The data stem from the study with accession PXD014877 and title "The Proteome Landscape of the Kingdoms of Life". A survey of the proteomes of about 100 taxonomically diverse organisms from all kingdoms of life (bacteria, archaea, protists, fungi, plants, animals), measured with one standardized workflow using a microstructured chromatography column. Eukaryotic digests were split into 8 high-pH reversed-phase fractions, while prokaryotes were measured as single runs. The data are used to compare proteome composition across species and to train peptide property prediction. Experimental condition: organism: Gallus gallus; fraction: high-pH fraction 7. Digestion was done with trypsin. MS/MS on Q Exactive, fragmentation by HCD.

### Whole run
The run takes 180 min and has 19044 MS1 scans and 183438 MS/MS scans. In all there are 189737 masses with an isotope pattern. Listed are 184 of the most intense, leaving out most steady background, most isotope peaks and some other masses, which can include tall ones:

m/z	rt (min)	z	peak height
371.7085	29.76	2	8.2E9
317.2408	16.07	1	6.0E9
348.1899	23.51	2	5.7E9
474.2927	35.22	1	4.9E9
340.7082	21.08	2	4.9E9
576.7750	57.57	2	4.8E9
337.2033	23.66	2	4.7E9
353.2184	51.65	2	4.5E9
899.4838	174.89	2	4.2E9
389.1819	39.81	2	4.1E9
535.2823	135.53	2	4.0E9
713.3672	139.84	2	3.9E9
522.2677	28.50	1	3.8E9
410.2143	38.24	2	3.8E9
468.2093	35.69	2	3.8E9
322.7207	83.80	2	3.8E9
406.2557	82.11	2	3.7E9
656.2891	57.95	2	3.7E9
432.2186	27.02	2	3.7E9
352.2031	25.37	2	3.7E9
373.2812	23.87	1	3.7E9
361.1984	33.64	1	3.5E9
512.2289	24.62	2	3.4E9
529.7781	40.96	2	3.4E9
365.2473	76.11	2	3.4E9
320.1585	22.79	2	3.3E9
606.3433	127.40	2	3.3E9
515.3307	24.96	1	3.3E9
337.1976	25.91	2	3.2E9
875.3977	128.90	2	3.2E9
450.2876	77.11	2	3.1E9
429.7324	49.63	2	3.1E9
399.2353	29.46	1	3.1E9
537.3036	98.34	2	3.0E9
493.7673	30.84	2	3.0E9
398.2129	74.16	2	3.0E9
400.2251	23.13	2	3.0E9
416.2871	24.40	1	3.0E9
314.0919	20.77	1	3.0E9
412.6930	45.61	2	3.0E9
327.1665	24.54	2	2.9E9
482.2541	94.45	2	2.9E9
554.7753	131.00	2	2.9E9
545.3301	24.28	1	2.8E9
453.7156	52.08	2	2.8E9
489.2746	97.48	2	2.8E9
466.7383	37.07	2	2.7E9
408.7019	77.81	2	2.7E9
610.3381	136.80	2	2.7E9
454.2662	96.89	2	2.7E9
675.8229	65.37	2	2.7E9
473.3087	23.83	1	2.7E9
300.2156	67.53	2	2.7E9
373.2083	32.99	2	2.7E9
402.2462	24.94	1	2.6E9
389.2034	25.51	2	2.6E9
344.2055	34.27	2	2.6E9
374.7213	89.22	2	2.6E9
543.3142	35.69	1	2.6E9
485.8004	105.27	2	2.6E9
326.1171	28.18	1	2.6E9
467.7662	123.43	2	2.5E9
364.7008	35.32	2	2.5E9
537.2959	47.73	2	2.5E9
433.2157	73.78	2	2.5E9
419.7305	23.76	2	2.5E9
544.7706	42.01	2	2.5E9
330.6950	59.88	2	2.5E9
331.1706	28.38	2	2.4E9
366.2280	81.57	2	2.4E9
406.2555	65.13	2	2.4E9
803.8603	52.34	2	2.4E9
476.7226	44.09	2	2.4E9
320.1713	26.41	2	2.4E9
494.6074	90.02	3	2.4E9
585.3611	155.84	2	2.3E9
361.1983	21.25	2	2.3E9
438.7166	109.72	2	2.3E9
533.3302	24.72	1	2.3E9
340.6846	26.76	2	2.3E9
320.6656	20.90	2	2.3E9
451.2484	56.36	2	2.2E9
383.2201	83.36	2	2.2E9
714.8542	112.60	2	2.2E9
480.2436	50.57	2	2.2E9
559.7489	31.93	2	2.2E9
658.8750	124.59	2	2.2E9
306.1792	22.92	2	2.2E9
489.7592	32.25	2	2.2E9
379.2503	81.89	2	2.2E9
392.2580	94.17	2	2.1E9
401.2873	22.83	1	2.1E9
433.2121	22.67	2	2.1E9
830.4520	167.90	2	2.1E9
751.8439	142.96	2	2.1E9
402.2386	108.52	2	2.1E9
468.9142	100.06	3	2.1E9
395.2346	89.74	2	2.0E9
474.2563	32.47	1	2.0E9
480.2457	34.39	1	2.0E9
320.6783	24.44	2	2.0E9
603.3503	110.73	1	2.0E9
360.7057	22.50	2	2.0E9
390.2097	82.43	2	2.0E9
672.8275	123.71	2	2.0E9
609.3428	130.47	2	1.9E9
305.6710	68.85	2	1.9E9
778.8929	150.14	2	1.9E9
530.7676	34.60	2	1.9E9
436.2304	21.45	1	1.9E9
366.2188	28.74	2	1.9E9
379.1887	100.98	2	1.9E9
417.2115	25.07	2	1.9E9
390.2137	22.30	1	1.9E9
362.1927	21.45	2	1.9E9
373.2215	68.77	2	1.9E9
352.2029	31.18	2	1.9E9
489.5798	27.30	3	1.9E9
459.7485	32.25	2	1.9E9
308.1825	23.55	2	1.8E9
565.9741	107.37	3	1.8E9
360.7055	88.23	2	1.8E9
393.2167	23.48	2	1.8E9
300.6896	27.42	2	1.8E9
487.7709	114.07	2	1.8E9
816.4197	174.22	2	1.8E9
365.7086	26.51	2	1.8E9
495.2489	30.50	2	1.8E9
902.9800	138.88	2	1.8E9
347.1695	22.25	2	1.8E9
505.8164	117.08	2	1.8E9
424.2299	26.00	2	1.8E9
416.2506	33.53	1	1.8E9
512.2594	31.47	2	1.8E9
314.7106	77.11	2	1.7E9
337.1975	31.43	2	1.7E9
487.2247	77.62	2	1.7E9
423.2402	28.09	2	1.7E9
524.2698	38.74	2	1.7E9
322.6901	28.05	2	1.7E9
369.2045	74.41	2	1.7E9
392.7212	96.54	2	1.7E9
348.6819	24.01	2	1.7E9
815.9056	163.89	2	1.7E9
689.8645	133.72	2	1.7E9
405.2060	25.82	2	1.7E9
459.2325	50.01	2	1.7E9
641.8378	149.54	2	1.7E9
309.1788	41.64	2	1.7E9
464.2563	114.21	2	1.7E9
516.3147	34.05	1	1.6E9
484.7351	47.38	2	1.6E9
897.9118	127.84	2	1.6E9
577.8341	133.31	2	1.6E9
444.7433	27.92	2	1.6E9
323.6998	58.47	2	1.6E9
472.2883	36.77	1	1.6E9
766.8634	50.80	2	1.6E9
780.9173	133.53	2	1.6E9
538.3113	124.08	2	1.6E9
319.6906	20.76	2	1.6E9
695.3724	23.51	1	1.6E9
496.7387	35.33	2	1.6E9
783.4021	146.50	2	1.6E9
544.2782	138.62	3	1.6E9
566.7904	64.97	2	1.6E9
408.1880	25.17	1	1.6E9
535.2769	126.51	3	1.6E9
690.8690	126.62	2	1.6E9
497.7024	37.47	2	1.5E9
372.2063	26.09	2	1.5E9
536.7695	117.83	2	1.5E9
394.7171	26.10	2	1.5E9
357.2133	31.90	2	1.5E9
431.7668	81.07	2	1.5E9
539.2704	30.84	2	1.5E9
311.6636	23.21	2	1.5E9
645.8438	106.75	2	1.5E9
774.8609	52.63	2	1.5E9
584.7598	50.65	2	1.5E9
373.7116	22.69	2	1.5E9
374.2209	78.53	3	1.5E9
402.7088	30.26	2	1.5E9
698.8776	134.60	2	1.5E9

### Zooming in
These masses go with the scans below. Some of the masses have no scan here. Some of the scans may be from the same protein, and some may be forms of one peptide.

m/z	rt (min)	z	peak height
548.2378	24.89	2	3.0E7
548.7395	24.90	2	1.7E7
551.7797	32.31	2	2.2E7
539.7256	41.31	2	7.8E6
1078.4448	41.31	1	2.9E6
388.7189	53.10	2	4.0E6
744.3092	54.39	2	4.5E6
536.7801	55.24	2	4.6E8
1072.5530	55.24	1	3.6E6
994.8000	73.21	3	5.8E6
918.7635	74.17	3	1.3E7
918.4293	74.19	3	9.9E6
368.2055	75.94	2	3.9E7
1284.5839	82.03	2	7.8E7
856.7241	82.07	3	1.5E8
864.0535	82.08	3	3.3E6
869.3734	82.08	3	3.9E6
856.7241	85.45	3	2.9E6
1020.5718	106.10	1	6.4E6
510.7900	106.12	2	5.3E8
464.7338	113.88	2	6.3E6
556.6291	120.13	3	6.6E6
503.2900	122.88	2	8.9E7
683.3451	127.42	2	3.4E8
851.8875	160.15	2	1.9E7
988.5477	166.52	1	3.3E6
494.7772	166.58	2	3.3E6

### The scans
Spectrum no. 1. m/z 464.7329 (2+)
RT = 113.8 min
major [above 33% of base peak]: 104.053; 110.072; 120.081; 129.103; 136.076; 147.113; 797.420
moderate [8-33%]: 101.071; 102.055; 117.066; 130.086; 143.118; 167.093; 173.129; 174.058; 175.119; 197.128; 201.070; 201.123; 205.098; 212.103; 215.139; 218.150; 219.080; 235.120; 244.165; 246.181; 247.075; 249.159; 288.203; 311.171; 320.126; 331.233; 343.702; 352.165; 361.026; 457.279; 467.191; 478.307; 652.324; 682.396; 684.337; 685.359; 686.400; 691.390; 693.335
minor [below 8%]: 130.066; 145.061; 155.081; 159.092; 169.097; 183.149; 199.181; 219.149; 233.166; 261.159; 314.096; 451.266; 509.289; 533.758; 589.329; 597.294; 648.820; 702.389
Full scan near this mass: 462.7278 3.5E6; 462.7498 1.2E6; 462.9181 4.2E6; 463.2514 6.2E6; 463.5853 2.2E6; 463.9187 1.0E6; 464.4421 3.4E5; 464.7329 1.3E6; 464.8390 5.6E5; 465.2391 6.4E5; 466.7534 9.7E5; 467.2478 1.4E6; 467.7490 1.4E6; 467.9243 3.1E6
Interpretation: MDGFFIAK - 0.99
From: NOP2 nucleolar protein (NOP2, A0A8V0ZNS4)
Fragment matches: 147.11 = y1; 218.15 = y2; 331.23 = y3; 478.31 = y4; 682.40 = y6; 797.42 = y7; 247.08 = b2; 129.10 = y1-H2O; 130.09 = y1-NH3; 201.12 = y2-NH3; 219.08 = a2; 320.13 = internal-DGF; 352.17 = internal-GFF; 467.19 = internal-DGFF; 104.05 = imm M; 120.08 = imm F

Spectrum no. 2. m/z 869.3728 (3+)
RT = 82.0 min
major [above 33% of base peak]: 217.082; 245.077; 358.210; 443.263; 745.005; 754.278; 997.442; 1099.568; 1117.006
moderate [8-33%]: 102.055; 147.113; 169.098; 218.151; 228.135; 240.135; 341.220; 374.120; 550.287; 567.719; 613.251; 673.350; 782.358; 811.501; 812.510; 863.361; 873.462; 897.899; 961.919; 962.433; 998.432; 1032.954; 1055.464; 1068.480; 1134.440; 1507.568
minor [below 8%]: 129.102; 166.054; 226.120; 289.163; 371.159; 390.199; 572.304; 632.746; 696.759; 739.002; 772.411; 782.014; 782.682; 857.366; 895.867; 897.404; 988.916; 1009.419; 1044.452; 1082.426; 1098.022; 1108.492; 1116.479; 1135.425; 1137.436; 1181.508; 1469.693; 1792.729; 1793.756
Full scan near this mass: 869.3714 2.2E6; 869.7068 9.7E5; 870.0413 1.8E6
Interpretation: DEEPAAAEATNPSADPETVTEPQAK + a calcium ion in place of two protons (+37.947 Da) (site open) - 0.90
From: NOP2 nucleolar protein (NOP2, A0A8V0ZNS4)
Fragment matches: 147.11 = y1; 218.15 = y2; 443.26 = y4; 572.30 = y5; 673.35 = y6; 772.41 = y7; 873.46 = y8; 1099.57 = y10; 550.29 = y10++; 897.40 = y17++; 961.92 = y18++; 997.44 = y19++; 1032.95 = y20++; 1068.48 = y21++; 1117.01 = y22++; 745.01 = y22+++; 1181.51 = y23++; 245.08 = b2; 374.12 = b3; 613.25 = b6; 1507.57 = b15; 129.10 = y1-H2O; 988.92 = y19-NH3++; 1108.49 = y22-NH3++; 1082.43 = b11-NH3; 217.08 = a2; 863.36 = precursor-H2O+++; 169.10 = internal-PA; 226.12 = internal-PQ; 240.14 = internal-PAA; 102.06 = imm E

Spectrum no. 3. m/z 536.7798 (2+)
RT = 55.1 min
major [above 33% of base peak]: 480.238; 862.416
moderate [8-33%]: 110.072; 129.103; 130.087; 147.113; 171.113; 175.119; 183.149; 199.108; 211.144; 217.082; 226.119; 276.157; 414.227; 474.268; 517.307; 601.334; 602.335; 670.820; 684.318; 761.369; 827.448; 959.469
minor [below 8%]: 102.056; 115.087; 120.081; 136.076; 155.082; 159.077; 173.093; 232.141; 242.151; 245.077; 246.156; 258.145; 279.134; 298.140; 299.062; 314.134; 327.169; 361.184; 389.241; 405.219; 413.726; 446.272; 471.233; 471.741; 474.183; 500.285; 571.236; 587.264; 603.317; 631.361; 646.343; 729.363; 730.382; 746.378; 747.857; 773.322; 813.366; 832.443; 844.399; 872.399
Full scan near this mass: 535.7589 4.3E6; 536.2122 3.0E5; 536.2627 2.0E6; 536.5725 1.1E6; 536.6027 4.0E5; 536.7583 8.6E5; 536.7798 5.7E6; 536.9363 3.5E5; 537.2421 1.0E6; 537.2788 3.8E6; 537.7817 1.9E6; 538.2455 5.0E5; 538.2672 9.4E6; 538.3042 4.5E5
Interpretation: LPTDEQIEK - 0.99
From: NOP2 nucleolar protein (NOP2, A0A8V0ZNS4)
Fragment matches: 147.11 = y1; 276.16 = y2; 389.24 = y3; 646.34 = y5; 761.37 = y6; 862.42 = y7; 959.47 = y8; 480.24 = y8++; 211.14 = b2; 684.32 = b6; 129.10 = y1-H2O; 130.09 = y1-NH3; 258.15 = y2-H2O; 844.40 = y7-H2O; 471.23 = y8-H2O++; 183.15 = a2; 171.11 = internal-PT-CO; 199.11 = internal-PT; 217.08 = internal-TD; 242.15 = internal-QI; 245.08 = internal-DE; 314.13 = internal-PTD; 474.18 = internal-TDEQ; 571.24 = internal-PTDEQ; 102.06 = imm E

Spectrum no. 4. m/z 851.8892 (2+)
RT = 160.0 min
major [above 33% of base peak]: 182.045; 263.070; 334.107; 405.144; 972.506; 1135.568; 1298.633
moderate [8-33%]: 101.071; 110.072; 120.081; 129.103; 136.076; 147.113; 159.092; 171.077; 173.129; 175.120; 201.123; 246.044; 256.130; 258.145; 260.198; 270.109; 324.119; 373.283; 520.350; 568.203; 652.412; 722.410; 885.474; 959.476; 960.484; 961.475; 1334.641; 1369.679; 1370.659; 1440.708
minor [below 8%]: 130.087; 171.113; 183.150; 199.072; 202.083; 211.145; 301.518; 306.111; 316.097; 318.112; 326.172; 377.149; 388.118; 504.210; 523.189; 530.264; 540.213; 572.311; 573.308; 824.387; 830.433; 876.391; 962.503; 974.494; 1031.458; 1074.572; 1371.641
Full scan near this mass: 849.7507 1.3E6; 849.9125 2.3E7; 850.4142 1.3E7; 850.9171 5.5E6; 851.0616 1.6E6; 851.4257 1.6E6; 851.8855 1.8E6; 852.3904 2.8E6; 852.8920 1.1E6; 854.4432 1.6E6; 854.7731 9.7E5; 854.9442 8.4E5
Interpretation: DM[Oxidation]AAYYSYSDFLLK - 0.99
From: NOP2 nucleolar protein (NOP2, A0A8V0ZNS4)
Fragment matches: 147.11 = y1; 260.20 = y2; 373.28 = y3; 520.35 = y4; 722.41 = y6; 885.47 = y7; 972.51 = y8; 1135.57 = y9; 1298.63 = y10; 1369.68 = y11; 1440.71 = y12; 263.07 = b2; 334.11 = b3; 405.14 = b4; 568.20 = b5; 129.10 = y1-H2O; 130.09 = y1-NH3; 199.07 = b2-CH4SO; 270.11 = b3-CH4SO; 316.10 = b3-H2O; 504.21 = b5-CH4SO; 306.11 = a3; 377.15 = a4; 540.21 = a5; 120.08 = imm F; 136.08 = imm Y

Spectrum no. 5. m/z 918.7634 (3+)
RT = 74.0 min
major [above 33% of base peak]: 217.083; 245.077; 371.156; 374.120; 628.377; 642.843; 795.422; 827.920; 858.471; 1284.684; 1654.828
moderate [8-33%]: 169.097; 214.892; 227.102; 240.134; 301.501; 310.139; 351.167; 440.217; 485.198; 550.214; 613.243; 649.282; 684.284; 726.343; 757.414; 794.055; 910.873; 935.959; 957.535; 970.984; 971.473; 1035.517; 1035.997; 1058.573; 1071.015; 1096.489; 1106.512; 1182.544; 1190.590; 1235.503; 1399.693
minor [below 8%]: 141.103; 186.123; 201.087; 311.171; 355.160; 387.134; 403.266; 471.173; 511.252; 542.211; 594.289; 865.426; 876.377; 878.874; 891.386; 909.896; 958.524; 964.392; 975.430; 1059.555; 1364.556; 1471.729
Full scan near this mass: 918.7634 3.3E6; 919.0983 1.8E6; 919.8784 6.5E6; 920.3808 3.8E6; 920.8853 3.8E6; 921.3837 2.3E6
Interpretation: DEEPAAAEATNPSADPETVTEPQAK[Carboxymethyl]K - 0.30 / other - 0.70
From: NOP2 nucleolar protein (NOP2, A0A8V0ZNS4), if the peptide is right
Fragment matches: 958.52 = y8; 1471.73 = y13; 935.96 = y17++; 971.47 = y18++; 1036.00 = y19++; 245.08 = b2; 374.12 = b3; 471.17 = b4; 542.21 = b5; 613.24 = b6; 684.28 = b7; 217.08 = a2; 240.13 = internal-PAA; 311.17 = internal-PAAA; 355.16 = internal-EPQ; 371.16 = internal-PSAD; 440.22 = internal-PAAAE; 511.25 = internal-PAAAEA

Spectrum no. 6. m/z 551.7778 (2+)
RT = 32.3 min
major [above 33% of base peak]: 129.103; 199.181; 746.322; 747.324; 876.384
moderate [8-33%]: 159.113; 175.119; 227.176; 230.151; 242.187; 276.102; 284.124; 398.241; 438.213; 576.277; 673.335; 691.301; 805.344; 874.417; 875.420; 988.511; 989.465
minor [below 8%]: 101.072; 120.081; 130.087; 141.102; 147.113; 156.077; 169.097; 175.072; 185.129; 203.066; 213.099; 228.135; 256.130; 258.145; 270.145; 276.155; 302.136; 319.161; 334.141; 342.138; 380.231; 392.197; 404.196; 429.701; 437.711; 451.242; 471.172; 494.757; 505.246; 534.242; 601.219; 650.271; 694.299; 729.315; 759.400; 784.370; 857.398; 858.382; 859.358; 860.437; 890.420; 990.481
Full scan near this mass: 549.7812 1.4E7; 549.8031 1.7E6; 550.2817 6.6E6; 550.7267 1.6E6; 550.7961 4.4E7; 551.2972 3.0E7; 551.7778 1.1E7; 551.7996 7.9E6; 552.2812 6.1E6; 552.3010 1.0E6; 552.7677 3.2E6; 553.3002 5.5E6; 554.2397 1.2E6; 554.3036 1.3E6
Interpretation: ILANDSNAER - 0.99
From: NOP2 nucleolar protein (NOP2, A0A8V0ZNS4)
Fragment matches: 175.12 = y1; 576.28 = y5; 691.30 = y6; 805.34 = y7; 876.38 = y8; 989.47 = y9; 227.18 = b2; 859.36 = y8-NH3; 199.18 = a2

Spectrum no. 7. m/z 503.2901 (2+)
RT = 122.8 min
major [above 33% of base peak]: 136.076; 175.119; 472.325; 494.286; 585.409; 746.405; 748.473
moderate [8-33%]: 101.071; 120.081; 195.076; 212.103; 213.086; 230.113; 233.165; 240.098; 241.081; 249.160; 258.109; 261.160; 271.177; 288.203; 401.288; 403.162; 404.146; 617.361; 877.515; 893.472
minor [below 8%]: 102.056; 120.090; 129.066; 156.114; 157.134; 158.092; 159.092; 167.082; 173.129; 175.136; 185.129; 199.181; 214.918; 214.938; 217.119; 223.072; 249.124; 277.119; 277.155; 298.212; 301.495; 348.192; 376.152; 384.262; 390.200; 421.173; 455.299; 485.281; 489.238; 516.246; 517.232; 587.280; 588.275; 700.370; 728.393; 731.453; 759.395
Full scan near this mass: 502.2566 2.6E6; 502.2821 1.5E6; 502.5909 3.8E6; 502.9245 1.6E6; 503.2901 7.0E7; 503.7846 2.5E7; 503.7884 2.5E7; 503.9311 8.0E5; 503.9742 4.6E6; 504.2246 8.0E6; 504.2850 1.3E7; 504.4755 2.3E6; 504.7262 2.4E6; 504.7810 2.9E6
Interpretation: QEYLALLR - 0.99
From: NOP2 nucleolar protein (NOP2, A0A8V0ZNS4)
Fragment matches: 175.12 = y1; 288.20 = y2; 401.29 = y3; 472.33 = y4; 585.41 = y5; 748.47 = y6; 877.52 = y7; 258.11 = b2; 421.17 = b3; 158.09 = y1-NH3; 271.18 = y2-NH3; 384.26 = y3-NH3; 455.30 = y4-NH3; 731.45 = y6-NH3; 240.10 = b2-H2O; 241.08 = b2-NH3; 403.16 = b3-H2O; 404.15 = b3-NH3; 516.25 = b4-H2O; 517.23 = b4-NH3; 587.28 = b5-H2O; 700.37 = b6-H2O; 101.07 = a1; 230.11 = a2; 494.29 = precursor-H2O++; 157.13 = internal-LA-CO; 185.13 = internal-LA; 249.16 = internal-YL-CO; 277.16 = internal-YL; 298.21 = internal-LAL; 348.19 = internal-YLA; 102.06 = imm E; 136.08 = imm Y

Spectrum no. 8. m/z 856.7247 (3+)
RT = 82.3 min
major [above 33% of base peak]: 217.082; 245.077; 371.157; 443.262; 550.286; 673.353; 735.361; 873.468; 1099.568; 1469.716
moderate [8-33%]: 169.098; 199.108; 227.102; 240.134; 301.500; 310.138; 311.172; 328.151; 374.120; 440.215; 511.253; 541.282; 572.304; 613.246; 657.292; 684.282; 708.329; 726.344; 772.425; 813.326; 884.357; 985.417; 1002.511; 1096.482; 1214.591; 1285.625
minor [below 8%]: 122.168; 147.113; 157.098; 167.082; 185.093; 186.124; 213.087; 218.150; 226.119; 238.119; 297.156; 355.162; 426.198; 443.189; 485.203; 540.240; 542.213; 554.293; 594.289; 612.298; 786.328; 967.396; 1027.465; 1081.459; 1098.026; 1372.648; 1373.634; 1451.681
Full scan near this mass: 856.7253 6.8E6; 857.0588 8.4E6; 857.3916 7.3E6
Compared with scan 2, this peptide measures about 37.94 Da lighter. Shared peaks include scan 2's y2, y4, y5, y6, y7, y8, y10 and y10++. Moved by the same mass, divided by the ion's charge: that scan's y22++ to 1098.03.
Interpretation: DEEPAAAEATNPSADPETVTEPQAK - 0.99
From: NOP2 nucleolar protein (NOP2, A0A8V0ZNS4)
Fragment matches: 147.11 = y1; 218.15 = y2; 443.26 = y4; 572.30 = y5; 673.35 = y6; 772.43 = y7; 873.47 = y8; 1002.51 = y9; 1099.57 = y10; 550.29 = y10++; 1214.59 = y11; 1285.63 = y12; 1372.65 = y13; 1469.72 = y14; 735.36 = y14++; 1098.03 = y22++; 245.08 = b2; 374.12 = b3; 542.21 = b5; 613.25 = b6; 684.28 = b7; 813.33 = b8; 884.36 = b9; 985.42 = b10; 554.29 = y5-H2O; 541.28 = y10-H2O++; 967.40 = b10-H2O; 217.08 = a2; 157.10 = internal-PS-CO; 167.08 = internal-PS-H2O; 169.10 = internal-PA; 185.09 = internal-PS; 199.11 = internal-EP-CO; 213.09 = internal-DP; 226.12 = internal-PQ; 227.10 = internal-EP; 240.13 = internal-PAA; 297.16 = internal-PQA; 310.14 = internal-PET-H2O; 311.17 = internal-PAAA; 328.15 = internal-PET; 355.16 = internal-EPQ; 371.16 = internal-PSAD; 426.20 = internal-EPQA; 440.22 = internal-PAAAE; 511.25 = internal-PAAAEA

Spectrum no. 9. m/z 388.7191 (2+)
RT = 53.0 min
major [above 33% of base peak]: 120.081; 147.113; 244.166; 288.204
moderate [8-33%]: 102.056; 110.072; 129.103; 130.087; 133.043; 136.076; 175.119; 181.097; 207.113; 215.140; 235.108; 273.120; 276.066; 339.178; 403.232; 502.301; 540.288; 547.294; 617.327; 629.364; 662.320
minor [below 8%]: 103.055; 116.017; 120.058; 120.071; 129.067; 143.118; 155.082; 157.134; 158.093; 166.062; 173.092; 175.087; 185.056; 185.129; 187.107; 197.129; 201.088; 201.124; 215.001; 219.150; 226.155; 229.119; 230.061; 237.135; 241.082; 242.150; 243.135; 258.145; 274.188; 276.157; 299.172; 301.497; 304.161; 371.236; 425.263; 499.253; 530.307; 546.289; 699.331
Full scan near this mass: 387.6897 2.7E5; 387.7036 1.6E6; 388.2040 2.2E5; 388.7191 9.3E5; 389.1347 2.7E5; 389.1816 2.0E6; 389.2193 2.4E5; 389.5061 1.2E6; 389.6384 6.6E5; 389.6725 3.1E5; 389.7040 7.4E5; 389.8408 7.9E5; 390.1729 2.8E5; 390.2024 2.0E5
Interpretation: FSNAIPK - 0.90
From: NOP2 nucleolar protein (NOP2, A0A8V0ZNS4)
Fragment matches: 147.11 = y1; 244.17 = y2; 629.36 = y6; 235.11 = b2; 129.10 = y1-H2O; 130.09 = y1-NH3; 226.16 = y2-H2O; 207.11 = a2; 273.12 = internal-SNA; 299.17 = internal-NAI; 120.08 = imm F

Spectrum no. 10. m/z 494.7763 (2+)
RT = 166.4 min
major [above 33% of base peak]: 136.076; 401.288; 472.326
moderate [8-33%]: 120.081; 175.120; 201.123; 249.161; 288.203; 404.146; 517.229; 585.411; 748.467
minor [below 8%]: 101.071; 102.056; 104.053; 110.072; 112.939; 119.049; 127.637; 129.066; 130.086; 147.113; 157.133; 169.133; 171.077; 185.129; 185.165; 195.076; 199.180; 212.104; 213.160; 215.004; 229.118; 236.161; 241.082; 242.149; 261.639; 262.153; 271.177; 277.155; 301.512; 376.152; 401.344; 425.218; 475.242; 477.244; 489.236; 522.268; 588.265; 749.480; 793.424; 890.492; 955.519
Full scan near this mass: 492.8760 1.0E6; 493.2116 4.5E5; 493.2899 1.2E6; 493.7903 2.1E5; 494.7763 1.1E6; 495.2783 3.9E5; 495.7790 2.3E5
Compared with scan 7, the neutral mass is about 17.03 Da lighter. Shared peaks include that scan's y1, y2, y3, y4, y5 and y6. Shifted by that mass: scan 7's b2 to 241.08, b3 to 404.15.
Interpretation: [Gln->pyro-Glu]-QEYLALLR - 0.99
From: NOP2 nucleolar protein (NOP2, A0A8V0ZNS4)
Fragment matches: 175.12 = y1; 288.20 = y2; 401.29 = y3; 472.33 = y4; 585.41 = y5; 748.47 = y6; 241.08 = b2; 404.15 = b3; 517.23 = b4; 588.27 = b5; 271.18 = y2-NH3; 376.15 = a3; 489.24 = a4; 157.13 = internal-LA-CO; 185.13 = internal-LA; 249.16 = internal-YL-CO; 277.16 = internal-YL; 101.07 = imm Q; 102.06 = imm E; 136.08 = imm Y

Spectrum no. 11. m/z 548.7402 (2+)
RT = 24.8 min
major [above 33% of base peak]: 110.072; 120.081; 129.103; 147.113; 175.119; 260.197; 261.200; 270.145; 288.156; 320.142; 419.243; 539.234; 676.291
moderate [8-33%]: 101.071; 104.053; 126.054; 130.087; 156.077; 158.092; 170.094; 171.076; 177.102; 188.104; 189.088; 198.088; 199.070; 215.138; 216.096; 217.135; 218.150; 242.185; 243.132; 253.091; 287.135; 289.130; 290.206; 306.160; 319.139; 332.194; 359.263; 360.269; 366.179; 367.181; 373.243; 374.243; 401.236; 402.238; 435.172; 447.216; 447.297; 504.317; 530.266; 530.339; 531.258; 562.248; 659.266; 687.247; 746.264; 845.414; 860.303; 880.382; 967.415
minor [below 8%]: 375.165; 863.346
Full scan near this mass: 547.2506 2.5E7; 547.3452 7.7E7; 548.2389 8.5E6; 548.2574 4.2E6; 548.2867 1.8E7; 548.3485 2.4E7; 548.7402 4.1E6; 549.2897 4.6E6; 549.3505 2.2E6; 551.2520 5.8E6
Interpretation: QSGFNDDNAK with an M+1 precursor - 0.99
From: NOP2 nucleolar protein (NOP2, A0A8V0ZNS4)
Fragment matches: 147.11 = y1; 218.15 = y2; 332.19 = y3; 447.22 = y4; 562.25 = y5; 676.29 = y6; 880.38 = y8; 967.42 = y9; 216.10 = b2; 129.10 = y1-H2O; 130.09 = y1-NH3; 659.27 = y6-NH3; 198.09 = b2-H2O; 199.07 = b2-NH3; 101.07 = a1; 188.10 = a2; 539.23 = precursor-H2O++; 319.14 = internal-GFN; 120.08 = imm F

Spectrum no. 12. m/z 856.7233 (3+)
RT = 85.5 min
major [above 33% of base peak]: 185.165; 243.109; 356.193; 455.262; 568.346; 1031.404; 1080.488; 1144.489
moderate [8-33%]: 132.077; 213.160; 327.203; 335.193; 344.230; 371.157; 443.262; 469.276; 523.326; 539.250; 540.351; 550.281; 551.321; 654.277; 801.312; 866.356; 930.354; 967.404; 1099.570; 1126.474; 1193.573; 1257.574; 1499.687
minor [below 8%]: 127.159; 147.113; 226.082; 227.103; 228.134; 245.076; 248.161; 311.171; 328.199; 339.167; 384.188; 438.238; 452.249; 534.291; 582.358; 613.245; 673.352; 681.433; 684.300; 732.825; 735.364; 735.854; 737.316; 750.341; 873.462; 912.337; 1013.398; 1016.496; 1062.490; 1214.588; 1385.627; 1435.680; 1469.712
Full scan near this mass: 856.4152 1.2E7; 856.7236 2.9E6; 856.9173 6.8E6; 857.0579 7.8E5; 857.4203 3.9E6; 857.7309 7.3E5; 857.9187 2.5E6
Same precursor as scan 8, but 3 min later. Shared peaks include that scan's y4, y6, y8, y10, y10++, y11, y14 and y14++.
Interpretation: DEEPAAAEATNPSADPETVTEPQAK - 0.90
From: NOP2 nucleolar protein (NOP2, A0A8V0ZNS4)
Fragment matches: 147.11 = y1; 443.26 = y4; 673.35 = y6; 873.46 = y8; 1099.57 = y10; 550.28 = y10++; 1214.59 = y11; 1469.71 = y14; 735.36 = y14++; 245.08 = b2; 613.25 = b6; 328.20 = y3-H2O; 866.36 = b9-H2O; 967.40 = b10-H2O
Probably mixed in: VINQILTEM[Oxidation]DGM[Oxidation]STK (2+, m/z 856.42): 213.16 = b2; 248.16 = y2; 327.20 = b3; 335.19 = y3; 455.26 = b4; 539.25 = y5; 568.35 = b5; 654.28 = y6; 681.43 = b6; 801.31 = y7; 930.35 = y8; 1031.40 = y9; 1144.49 = y10; 1257.57 = y11; 1385.63 = y12

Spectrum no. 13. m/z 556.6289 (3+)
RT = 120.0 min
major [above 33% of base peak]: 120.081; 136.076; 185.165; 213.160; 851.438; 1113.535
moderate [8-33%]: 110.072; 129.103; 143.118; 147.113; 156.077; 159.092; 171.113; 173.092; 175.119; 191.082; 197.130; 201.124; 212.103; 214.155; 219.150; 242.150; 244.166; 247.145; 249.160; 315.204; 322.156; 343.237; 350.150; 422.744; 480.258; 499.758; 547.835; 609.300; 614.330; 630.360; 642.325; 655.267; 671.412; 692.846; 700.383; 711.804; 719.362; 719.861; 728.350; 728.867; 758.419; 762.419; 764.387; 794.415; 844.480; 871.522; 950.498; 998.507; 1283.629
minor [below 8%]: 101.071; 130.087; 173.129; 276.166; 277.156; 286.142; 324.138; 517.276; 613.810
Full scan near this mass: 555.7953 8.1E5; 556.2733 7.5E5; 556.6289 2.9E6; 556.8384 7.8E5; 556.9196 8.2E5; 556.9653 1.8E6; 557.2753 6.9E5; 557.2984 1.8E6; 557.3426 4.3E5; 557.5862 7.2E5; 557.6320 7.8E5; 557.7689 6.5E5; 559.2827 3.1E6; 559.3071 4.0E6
Interpretation: LVATGLDFGK[Carbamidomethyl]EGFTR - 0.90
From: NOP2 nucleolar protein (NOP2, A0A8V0ZNS4)
Fragment matches: 175.12 = y1; 276.17 = y2; 480.26 = y4; 609.30 = y5; 794.42 = y6; 851.44 = y7; 998.51 = y8; 499.76 = y8++; 1113.54 = y9; 613.81 = y10++; 1283.63 = y11; 642.33 = y11++; 692.85 = y12++; 213.16 = b2; 719.36 = y13-H2O++; 185.17 = a2; 143.12 = internal-VA-CO; 171.11 = internal-VA; 173.09 = internal-AT; 286.14 = internal-GLD; 120.08 = imm F; 719.86 = y13-H2O++ isotope

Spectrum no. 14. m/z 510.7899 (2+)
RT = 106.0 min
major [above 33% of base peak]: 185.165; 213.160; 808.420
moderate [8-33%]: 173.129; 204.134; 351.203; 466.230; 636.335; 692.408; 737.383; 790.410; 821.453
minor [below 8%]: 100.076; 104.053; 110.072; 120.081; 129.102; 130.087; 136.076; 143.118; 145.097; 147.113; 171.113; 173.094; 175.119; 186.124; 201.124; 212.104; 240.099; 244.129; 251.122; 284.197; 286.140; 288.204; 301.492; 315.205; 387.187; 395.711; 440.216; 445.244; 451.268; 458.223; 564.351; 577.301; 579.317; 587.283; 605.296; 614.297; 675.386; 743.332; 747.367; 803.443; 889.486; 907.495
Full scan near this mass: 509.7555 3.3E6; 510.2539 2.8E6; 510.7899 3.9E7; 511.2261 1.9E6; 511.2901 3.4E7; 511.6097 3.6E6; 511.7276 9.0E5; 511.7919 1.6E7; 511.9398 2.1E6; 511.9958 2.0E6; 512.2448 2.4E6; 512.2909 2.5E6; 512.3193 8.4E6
Compared with scan 13, the neutral mass is about 647.30 Da lighter. The peaks in common include that scan's b2. Moved by the same mass: scan 13's y6 to 147.11 (y1 here), y7 to 204.13 (y2 here), y8 to 351.20 (y3 here), y9 to 466.23 (y4 here), y11 to 636.34 (y6 here).
Interpretation: LVATGLDFGK - 0.99
From: NOP2 nucleolar protein (NOP2, A0A8V0ZNS4)
Fragment matches: 147.11 = y1; 204.13 = y2; 351.20 = y3; 466.23 = y4; 579.32 = y5; 636.34 = y6; 737.38 = y7; 808.42 = y8; 907.50 = y9; 213.16 = b2; 284.20 = b3; 129.10 = y1-H2O; 130.09 = y1-NH3; 186.12 = y2-H2O; 790.41 = y8-H2O; 395.71 = y8-H2O++; 889.49 = y9-H2O; 445.24 = y9-H2O++; 185.17 = a2; 143.12 = internal-VA-CO; 145.10 = internal-AT-CO; 171.11 = internal-VA; 173.09 = internal-AT; 286.14 = internal-GLD; 387.19 = internal-TGLD; 120.08 = imm F

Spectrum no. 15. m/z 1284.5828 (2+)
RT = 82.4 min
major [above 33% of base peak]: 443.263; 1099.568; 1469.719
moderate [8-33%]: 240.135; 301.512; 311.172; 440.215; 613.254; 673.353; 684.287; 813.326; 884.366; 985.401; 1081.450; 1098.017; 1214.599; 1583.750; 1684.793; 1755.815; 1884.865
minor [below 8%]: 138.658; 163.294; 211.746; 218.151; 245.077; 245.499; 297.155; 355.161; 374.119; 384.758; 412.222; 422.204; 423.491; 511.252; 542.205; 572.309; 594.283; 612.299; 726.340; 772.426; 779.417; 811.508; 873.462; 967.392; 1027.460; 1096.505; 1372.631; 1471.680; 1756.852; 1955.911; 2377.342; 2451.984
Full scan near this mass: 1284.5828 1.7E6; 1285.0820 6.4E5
The same neutral mass as scan 8, in a different charge state and at about the same time. Shared peaks include that scan's y5, y6, y7, y8, y10, y11, y14 and y22++.
Interpretation: DEEPAAAEATNPSADPETVTEPQAK - 0.99
From: NOP2 nucleolar protein (NOP2, A0A8V0ZNS4)
Fragment matches: 218.15 = y2; 443.26 = y4; 572.31 = y5; 673.35 = y6; 772.43 = y7; 873.46 = y8; 1099.57 = y10; 1214.60 = y11; 1469.72 = y14; 1583.75 = y15; 1684.79 = y16; 1755.82 = y17; 1884.87 = y18; 1955.91 = y19; 1098.02 = y22++; 245.08 = b2; 374.12 = b3; 542.21 = b5; 613.25 = b6; 684.29 = b7; 813.33 = b8; 884.37 = b9; 985.40 = b10; 967.39 = b10-H2O; 1081.45 = b11-H2O; 240.14 = internal-PAA; 297.16 = internal-PQA; 311.17 = internal-PAAA; 355.16 = internal-EPQ; 440.22 = internal-PAAAE; 511.25 = internal-PAAAEA

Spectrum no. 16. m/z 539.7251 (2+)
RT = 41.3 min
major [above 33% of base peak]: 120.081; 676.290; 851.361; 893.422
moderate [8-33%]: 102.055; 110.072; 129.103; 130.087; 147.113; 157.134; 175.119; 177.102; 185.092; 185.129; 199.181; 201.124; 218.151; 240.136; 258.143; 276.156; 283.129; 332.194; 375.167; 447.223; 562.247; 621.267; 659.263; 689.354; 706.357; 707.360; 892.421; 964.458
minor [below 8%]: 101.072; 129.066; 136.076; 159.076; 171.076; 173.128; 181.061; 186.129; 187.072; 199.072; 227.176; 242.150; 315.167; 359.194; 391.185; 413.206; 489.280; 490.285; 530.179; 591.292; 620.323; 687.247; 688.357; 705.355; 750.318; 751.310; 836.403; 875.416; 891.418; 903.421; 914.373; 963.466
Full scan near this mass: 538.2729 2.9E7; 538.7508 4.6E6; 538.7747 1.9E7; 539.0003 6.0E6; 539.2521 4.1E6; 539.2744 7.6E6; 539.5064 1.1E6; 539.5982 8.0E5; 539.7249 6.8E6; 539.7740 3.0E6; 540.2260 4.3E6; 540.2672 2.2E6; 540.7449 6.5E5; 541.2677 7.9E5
Interpretation: [Gln->pyro-Glu]-QSGFNDDNAK - 0.99
From: NOP2 nucleolar protein (NOP2, A0A8V0ZNS4)
Fragment matches: 147.11 = y1; 218.15 = y2; 332.19 = y3; 447.22 = y4; 562.25 = y5; 676.29 = y6; 199.07 = b2; 129.10 = y1-H2O; 130.09 = y1-NH3; 201.12 = y2-NH3; 315.17 = y3-NH3; 659.26 = y6-NH3; 181.06 = b2-H2O; 171.08 = a2; 101.07 = imm Q; 120.08 = imm F
Probably mixed in: LAGESESNLR (2+, m/z 538.27): 175.12 = y1; 185.13 = b2; 242.15 = b3; 489.28 = y4; 705.36 = y6; 891.42 = y8

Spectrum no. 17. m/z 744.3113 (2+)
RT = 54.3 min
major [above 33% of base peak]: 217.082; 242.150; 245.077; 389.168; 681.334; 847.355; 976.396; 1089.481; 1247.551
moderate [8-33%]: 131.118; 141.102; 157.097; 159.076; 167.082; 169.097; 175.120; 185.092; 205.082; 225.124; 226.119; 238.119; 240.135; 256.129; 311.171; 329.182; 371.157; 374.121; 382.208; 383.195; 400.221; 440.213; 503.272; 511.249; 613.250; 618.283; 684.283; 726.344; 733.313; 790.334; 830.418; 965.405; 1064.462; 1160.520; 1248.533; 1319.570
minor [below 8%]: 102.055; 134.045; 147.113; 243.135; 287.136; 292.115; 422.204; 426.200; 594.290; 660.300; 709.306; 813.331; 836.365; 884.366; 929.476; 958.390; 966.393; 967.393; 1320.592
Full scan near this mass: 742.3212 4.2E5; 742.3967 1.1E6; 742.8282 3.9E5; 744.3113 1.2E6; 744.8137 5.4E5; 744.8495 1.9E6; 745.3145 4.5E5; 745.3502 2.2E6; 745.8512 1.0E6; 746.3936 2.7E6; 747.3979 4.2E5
Compared with scan 12, this peptide measures about 1080.54 Da lighter. The peaks in common include scan 12's b2 and b6. Shifted by that mass: scan 12's y11 to 134.05 (y1 here), y14 to 389.17 (y4 here).
Interpretation: DEEPAAAEATNPSAD - 0.99
From: NOP2 nucleolar protein (NOP2, A0A8V0ZNS4)
Fragment matches: 134.05 = y1; 205.08 = y2; 292.12 = y3; 389.17 = y4; 245.08 = b2; 374.12 = b3; 613.25 = b6; 684.28 = b7; 813.33 = b8; 884.37 = b9; 371.16 = y4-H2O; 967.39 = b10-H2O; 217.08 = a2; 238.12 = internal-PSA-H2O; 240.14 = internal-PAA; 256.13 = internal-PSA; 287.14 = internal-ATN; 311.17 = internal-PAAA; 440.21 = internal-PAAAE; 511.25 = internal-PAAAEA; 102.06 = imm E

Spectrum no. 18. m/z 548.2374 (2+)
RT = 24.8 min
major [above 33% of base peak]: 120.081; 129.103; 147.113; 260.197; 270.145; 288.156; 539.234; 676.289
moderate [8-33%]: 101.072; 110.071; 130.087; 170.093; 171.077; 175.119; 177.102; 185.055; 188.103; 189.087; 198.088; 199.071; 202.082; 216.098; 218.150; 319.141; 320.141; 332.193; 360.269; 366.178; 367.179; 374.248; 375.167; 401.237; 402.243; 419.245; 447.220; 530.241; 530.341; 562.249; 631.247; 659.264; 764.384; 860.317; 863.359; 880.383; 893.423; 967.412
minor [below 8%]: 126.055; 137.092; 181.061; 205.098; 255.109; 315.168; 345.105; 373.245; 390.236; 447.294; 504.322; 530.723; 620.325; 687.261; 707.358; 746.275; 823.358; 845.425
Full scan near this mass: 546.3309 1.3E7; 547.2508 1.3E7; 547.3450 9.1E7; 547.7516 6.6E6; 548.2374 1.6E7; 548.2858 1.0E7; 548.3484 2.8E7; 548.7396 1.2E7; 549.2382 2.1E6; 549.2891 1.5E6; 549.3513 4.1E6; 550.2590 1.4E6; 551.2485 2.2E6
Compared with scan 16, this peptide measures about 17.02 Da heavier. Recurring here: scan 16's y1, y2, y3, y4, y5 and y6. Shifted by that mass: scan 16's b2 to 216.10.
Interpretation: QSGFNDDNAK - 0.99
From: NOP2 nucleolar protein (NOP2, A0A8V0ZNS4)
Fragment matches: 147.11 = y1; 218.15 = y2; 332.19 = y3; 447.22 = y4; 562.25 = y5; 676.29 = y6; 823.36 = y7; 880.38 = y8; 967.41 = y9; 216.10 = b2; 129.10 = y1-H2O; 130.09 = y1-NH3; 315.17 = y3-NH3; 659.26 = y6-NH3; 863.36 = y8-NH3; 198.09 = b2-H2O; 199.07 = b2-NH3; 255.11 = b3-H2O; 631.25 = b6-H2O; 746.28 = b7-H2O; 860.32 = b8-H2O; 101.07 = a1; 188.10 = a2; 539.23 = precursor-H2O++; 177.10 = internal-GF-CO; 205.10 = internal-GF; 319.14 = internal-GFN; 345.11 = internal-NDD; 120.08 = imm F

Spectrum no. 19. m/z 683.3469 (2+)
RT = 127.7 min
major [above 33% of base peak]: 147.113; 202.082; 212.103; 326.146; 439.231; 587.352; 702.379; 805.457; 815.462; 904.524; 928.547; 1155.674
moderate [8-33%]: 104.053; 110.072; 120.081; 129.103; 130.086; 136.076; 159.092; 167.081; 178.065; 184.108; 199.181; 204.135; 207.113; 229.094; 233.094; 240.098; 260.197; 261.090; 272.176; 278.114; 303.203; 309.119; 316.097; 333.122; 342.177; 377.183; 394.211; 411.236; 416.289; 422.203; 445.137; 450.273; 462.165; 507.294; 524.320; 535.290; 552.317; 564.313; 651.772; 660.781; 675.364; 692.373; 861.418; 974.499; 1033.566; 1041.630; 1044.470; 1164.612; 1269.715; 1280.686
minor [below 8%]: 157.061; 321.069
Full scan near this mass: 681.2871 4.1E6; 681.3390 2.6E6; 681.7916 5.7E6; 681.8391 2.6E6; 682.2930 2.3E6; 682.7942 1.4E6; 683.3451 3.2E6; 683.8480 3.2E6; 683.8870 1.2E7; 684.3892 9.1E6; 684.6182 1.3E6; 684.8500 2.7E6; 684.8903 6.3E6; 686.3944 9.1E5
Interpretation: SNMEVLQNFGVK - 0.99
From: NOP2 nucleolar protein (NOP2, A0A8V0ZNS4)
Fragment matches: 147.11 = y1; 303.20 = y3; 450.27 = y4; 564.31 = y5; 692.37 = y6; 805.46 = y7; 904.52 = y8; 1033.57 = y9; 1164.61 = y10; 202.08 = b2; 333.12 = b3; 462.17 = b4; 129.10 = y1-H2O; 130.09 = y1-NH3; 316.10 = b3-NH3; 445.14 = b4-NH3; 104.05 = imm M; 120.08 = imm F

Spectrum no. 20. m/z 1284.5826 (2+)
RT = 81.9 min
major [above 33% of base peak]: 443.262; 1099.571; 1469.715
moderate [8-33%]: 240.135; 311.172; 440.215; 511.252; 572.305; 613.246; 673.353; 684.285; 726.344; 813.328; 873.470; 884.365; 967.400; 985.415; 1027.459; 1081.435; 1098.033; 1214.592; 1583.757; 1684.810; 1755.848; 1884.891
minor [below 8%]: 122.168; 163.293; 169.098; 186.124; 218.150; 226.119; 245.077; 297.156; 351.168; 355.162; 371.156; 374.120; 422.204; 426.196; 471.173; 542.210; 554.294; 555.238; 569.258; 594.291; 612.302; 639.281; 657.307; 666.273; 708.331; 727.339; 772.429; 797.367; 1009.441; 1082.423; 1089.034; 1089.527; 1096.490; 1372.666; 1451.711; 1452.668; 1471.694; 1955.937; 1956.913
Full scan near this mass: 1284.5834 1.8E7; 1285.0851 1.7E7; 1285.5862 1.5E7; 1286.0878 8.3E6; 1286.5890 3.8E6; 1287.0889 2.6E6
Same precursor as scan 15. Shared peaks include that scan's y11, y14, y15, y16, y17, y18, y19 and y22++.
Interpretation: DEEPAAAEATNPSADPETVTEPQAK - 0.99
From: NOP2 nucleolar protein (NOP2, A0A8V0ZNS4)
Fragment matches: 218.15 = y2; 443.26 = y4; 572.31 = y5; 673.35 = y6; 772.43 = y7; 873.47 = y8; 1099.57 = y10; 1214.59 = y11; 1372.67 = y13; 1469.72 = y14; 1583.76 = y15; 1684.81 = y16; 1755.85 = y17; 1884.89 = y18; 1955.94 = y19; 1098.03 = y22++; 245.08 = b2; 374.12 = b3; 471.17 = b4; 542.21 = b5; 613.25 = b6; 684.29 = b7; 813.33 = b8; 884.37 = b9; 985.42 = b10; 554.29 = y5-H2O; 1451.71 = y14-H2O; 1089.03 = y22-H2O++; 666.27 = b7-H2O; 967.40 = b10-H2O; 1082.42 = b11-NH3; 169.10 = internal-PA; 226.12 = internal-PQ; 240.14 = internal-PAA; 297.16 = internal-PQA; 311.17 = internal-PAAA; 355.16 = internal-EPQ; 371.16 = internal-PSAD; 426.20 = internal-EPQA; 440.22 = internal-PAAAE; 511.25 = internal-PAAAEA; 657.31 = internal-PETVTE; 1089.53 = y22-H2O++ isotope

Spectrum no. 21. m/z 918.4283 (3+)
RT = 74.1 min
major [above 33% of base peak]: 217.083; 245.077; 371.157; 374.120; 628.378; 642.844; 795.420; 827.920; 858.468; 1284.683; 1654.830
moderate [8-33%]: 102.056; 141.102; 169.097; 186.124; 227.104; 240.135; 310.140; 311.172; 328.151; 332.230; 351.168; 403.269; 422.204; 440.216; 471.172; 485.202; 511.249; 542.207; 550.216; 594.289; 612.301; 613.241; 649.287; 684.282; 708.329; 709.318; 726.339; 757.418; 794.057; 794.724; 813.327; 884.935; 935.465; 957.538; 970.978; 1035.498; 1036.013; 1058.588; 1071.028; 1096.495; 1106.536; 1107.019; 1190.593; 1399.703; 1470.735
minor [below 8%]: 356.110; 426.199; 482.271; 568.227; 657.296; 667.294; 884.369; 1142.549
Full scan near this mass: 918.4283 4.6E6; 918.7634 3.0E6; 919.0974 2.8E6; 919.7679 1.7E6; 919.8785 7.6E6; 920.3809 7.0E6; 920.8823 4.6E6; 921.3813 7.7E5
Against scan 8, this peptide measures about 185.11 Da heavier. The peaks in common include scan 8's b2, b3, b5, b6, b7, b8 and b9. Shifted by that mass: scan 8's y1 to 332.23 (y2 here), y2 to 403.27 (y3 here), y4 to 628.38 (y5 here), y5 to 757.42 (y6 here), y6 to 858.47 (y7 here).
Interpretation: DEEPAAAEATNPSADPETVTEPQAK[Carbamidomethyl]K - 0.60 / DEEPAAAEATNPSADPETVTEPQAKK[Carbamidomethyl] - 0.15 / other - 0.25
Localization is not certain.
From: NOP2 nucleolar protein (NOP2, A0A8V0ZNS4), if the peptide is right
Fragment matches for the first candidate: 332.23 = y2; 403.27 = y3; 628.38 = y5; 757.42 = y6; 858.47 = y7; 957.54 = y8; 1058.59 = y9; 1284.68 = y11; 642.84 = y11++; 1399.70 = y12; 1470.74 = y13; 1654.83 = y15; 827.92 = y15++; 884.94 = y16++; 935.47 = y17++; 970.98 = y18++; 1035.50 = y19++; 1071.03 = y20++; 1106.54 = y21++; 1190.59 = y23++; 794.06 = y23+++; 245.08 = b2; 374.12 = b3; 471.17 = b4; 542.21 = b5; 613.24 = b6; 684.28 = b7; 813.33 = b8; 884.37 = b9; 356.11 = b3-H2O; 217.08 = a2; 141.10 = internal-PA-CO; 169.10 = internal-PA; 227.10 = internal-EP; 240.14 = internal-PAA; 310.14 = internal-PET-H2O; 311.17 = internal-PAAA; 328.15 = internal-PET; 371.16 = internal-PSAD; 426.20 = internal-EPQA; 440.22 = internal-PAAAE; 482.27 = internal-PQAK[Carbamidomethyl]; 511.25 = internal-PAAAEA; 102.06 = imm E

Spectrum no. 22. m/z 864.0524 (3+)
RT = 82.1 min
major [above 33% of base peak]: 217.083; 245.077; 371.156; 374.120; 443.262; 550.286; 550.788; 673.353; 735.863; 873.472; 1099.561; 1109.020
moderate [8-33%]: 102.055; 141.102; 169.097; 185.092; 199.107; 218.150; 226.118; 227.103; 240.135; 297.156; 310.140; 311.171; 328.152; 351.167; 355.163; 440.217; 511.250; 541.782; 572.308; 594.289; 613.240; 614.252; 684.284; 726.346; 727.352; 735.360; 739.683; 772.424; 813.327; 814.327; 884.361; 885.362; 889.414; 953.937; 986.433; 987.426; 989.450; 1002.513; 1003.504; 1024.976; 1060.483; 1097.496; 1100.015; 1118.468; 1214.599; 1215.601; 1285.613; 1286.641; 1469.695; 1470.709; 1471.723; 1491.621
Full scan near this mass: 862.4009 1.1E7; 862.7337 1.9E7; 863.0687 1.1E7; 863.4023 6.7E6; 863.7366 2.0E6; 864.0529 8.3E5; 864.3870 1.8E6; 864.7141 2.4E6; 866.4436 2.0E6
Interpretation: unassigned

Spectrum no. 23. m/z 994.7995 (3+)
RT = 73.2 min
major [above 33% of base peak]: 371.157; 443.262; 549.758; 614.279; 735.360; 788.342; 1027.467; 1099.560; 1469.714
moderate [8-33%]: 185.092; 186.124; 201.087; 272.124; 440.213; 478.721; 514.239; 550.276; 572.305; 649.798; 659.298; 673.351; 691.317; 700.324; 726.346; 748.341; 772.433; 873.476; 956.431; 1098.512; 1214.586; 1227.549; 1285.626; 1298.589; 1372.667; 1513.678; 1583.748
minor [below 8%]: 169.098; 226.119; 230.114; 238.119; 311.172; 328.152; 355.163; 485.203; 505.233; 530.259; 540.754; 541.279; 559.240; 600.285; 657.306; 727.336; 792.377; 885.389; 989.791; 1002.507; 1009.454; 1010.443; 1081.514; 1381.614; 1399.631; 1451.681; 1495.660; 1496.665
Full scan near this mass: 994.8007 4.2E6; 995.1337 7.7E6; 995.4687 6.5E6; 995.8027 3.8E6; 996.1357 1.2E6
Relative to scan 8, the neutral mass is about 414.22 Da heavier. The peaks in common include scan 8's y8, y9, y10, y11, y12, y13, y14 and y14++. Shifted by that mass: scan 8's b2 to 659.30 (b5 here), b3 to 788.34 (b6 here), b5 to 956.43 (b8 here), b6 to 1027.47 (b9 here), b7 to 1098.51 (b10 here).
Interpretation: TQK[Carbamidomethyl]DEEPAAAEATNPSADPETVTEPQAK - 0.70 / other - 0.30
From: NOP2 nucleolar protein (NOP2, A0A8V0ZNS4), if the peptide is right
Fragment matches: 443.26 = y4; 572.31 = y5; 673.35 = y6; 873.48 = y8; 1002.51 = y9; 1099.56 = y10; 1214.59 = y11; 1285.63 = y12; 1372.67 = y13; 1469.71 = y14; 735.36 = y14++; 1583.75 = y15; 792.38 = y15++; 230.11 = b2; 530.26 = b4; 659.30 = b5; 788.34 = b6; 885.39 = b7; 956.43 = b8; 478.72 = b8++; 1027.47 = b9; 514.24 = b9++; 1098.51 = b10; 549.76 = b10++; 1227.55 = b11; 614.28 = b11++; 1298.59 = b12; 649.80 = b12++; 1399.63 = b13; 700.32 = b13++; 1513.68 = b14; 541.28 = y10-H2O++; 726.35 = y14-H2O++; 1009.45 = b9-H2O; 1010.44 = b9-NH3; 505.23 = b9-H2O++; 540.75 = b10-H2O++; 1381.61 = b13-H2O; 691.32 = b13-H2O++; 1495.66 = b14-H2O; 1496.67 = b14-NH3; 748.34 = b14-H2O++; 169.10 = internal-PA; 185.09 = internal-PS; 201.09 = internal-AE; 226.12 = internal-PQ; 272.12 = internal-AAE; 311.17 = internal-PAAA; 328.15 = internal-PET; 355.16 = internal-EPQ; 371.16 = internal-PSAD; 440.21 = internal-PAAAE; 559.24 = internal-K[Carbamidomethyl]DEE; 657.31 = internal-PETVTE

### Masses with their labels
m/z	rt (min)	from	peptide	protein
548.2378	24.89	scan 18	QSGFNDDNAK	NOP2
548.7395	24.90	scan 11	QSGFNDDNAK with an M+1 precursor	NOP2
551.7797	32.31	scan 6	ILANDSNAER	NOP2
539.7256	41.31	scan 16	[Gln->pyro-Glu]-QSGFNDDNAK	NOP2
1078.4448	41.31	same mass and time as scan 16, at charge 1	[Gln->pyro-Glu]-QSGFNDDNAK	NOP2
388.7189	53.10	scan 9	FSNAIPK	NOP2
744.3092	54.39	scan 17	DEEPAAAEATNPSAD	NOP2
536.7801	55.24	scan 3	LPTDEQIEK	NOP2
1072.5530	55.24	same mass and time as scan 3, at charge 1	LPTDEQIEK	NOP2
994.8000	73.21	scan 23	TQK[Carbamidomethyl]DEEPAAAEATNPSADPETVTEPQAK (uncertain)	NOP2, if the peptide is right
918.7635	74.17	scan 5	DEEPAAAEATNPSADPETVTEPQAK[Carboxymethyl]K (only a guess)	NOP2, if the peptide is right
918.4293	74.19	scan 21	DEEPAAAEATNPSADPETVTEPQAK[Carbamidomethyl]K (uncertain)	NOP2, if the peptide is right
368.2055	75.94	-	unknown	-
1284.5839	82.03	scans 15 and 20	DEEPAAAEATNPSADPETVTEPQAK	NOP2
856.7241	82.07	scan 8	DEEPAAAEATNPSADPETVTEPQAK	NOP2
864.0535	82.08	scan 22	unknown	-
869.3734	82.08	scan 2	DEEPAAAEATNPSADPETVTEPQAK, carrying a calcium ion in place of two protons (+37.947 Da) at an undetermined site	NOP2
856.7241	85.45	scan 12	DEEPAAAEATNPSADPETVTEPQAK	NOP2
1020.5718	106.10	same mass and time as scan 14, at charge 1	LVATGLDFGK	NOP2
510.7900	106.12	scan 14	LVATGLDFGK	NOP2
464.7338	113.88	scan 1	MDGFFIAK	NOP2
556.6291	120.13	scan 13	LVATGLDFGK[Carbamidomethyl]EGFTR	NOP2
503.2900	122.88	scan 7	QEYLALLR	NOP2
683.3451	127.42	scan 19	SNMEVLQNFGVK	NOP2
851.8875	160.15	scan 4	DM[Oxidation]AAYYSYSDFLLK	NOP2
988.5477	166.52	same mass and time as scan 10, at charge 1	[Gln->pyro-Glu]-QEYLALLR	NOP2
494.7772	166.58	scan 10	[Gln->pyro-Glu]-QEYLALLR	NOP2

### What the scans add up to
- Scans 1, 2, 3, 4, 6, 7, 8, 9, 10, 11, 12, 13, 14, 15, 16, 17, 18, 19 and 20: 12 peptides of NOP2 nucleolar protein (NOP2, A0A8V0ZNS4). These scans cover residues 166-175, 291-299, 316-327, 335-342, 344-357, 483-492, 610-624, 647-654, 658-664 and 668-692 of its 752 residues. Scans 5, 21 and 23 may belong here too.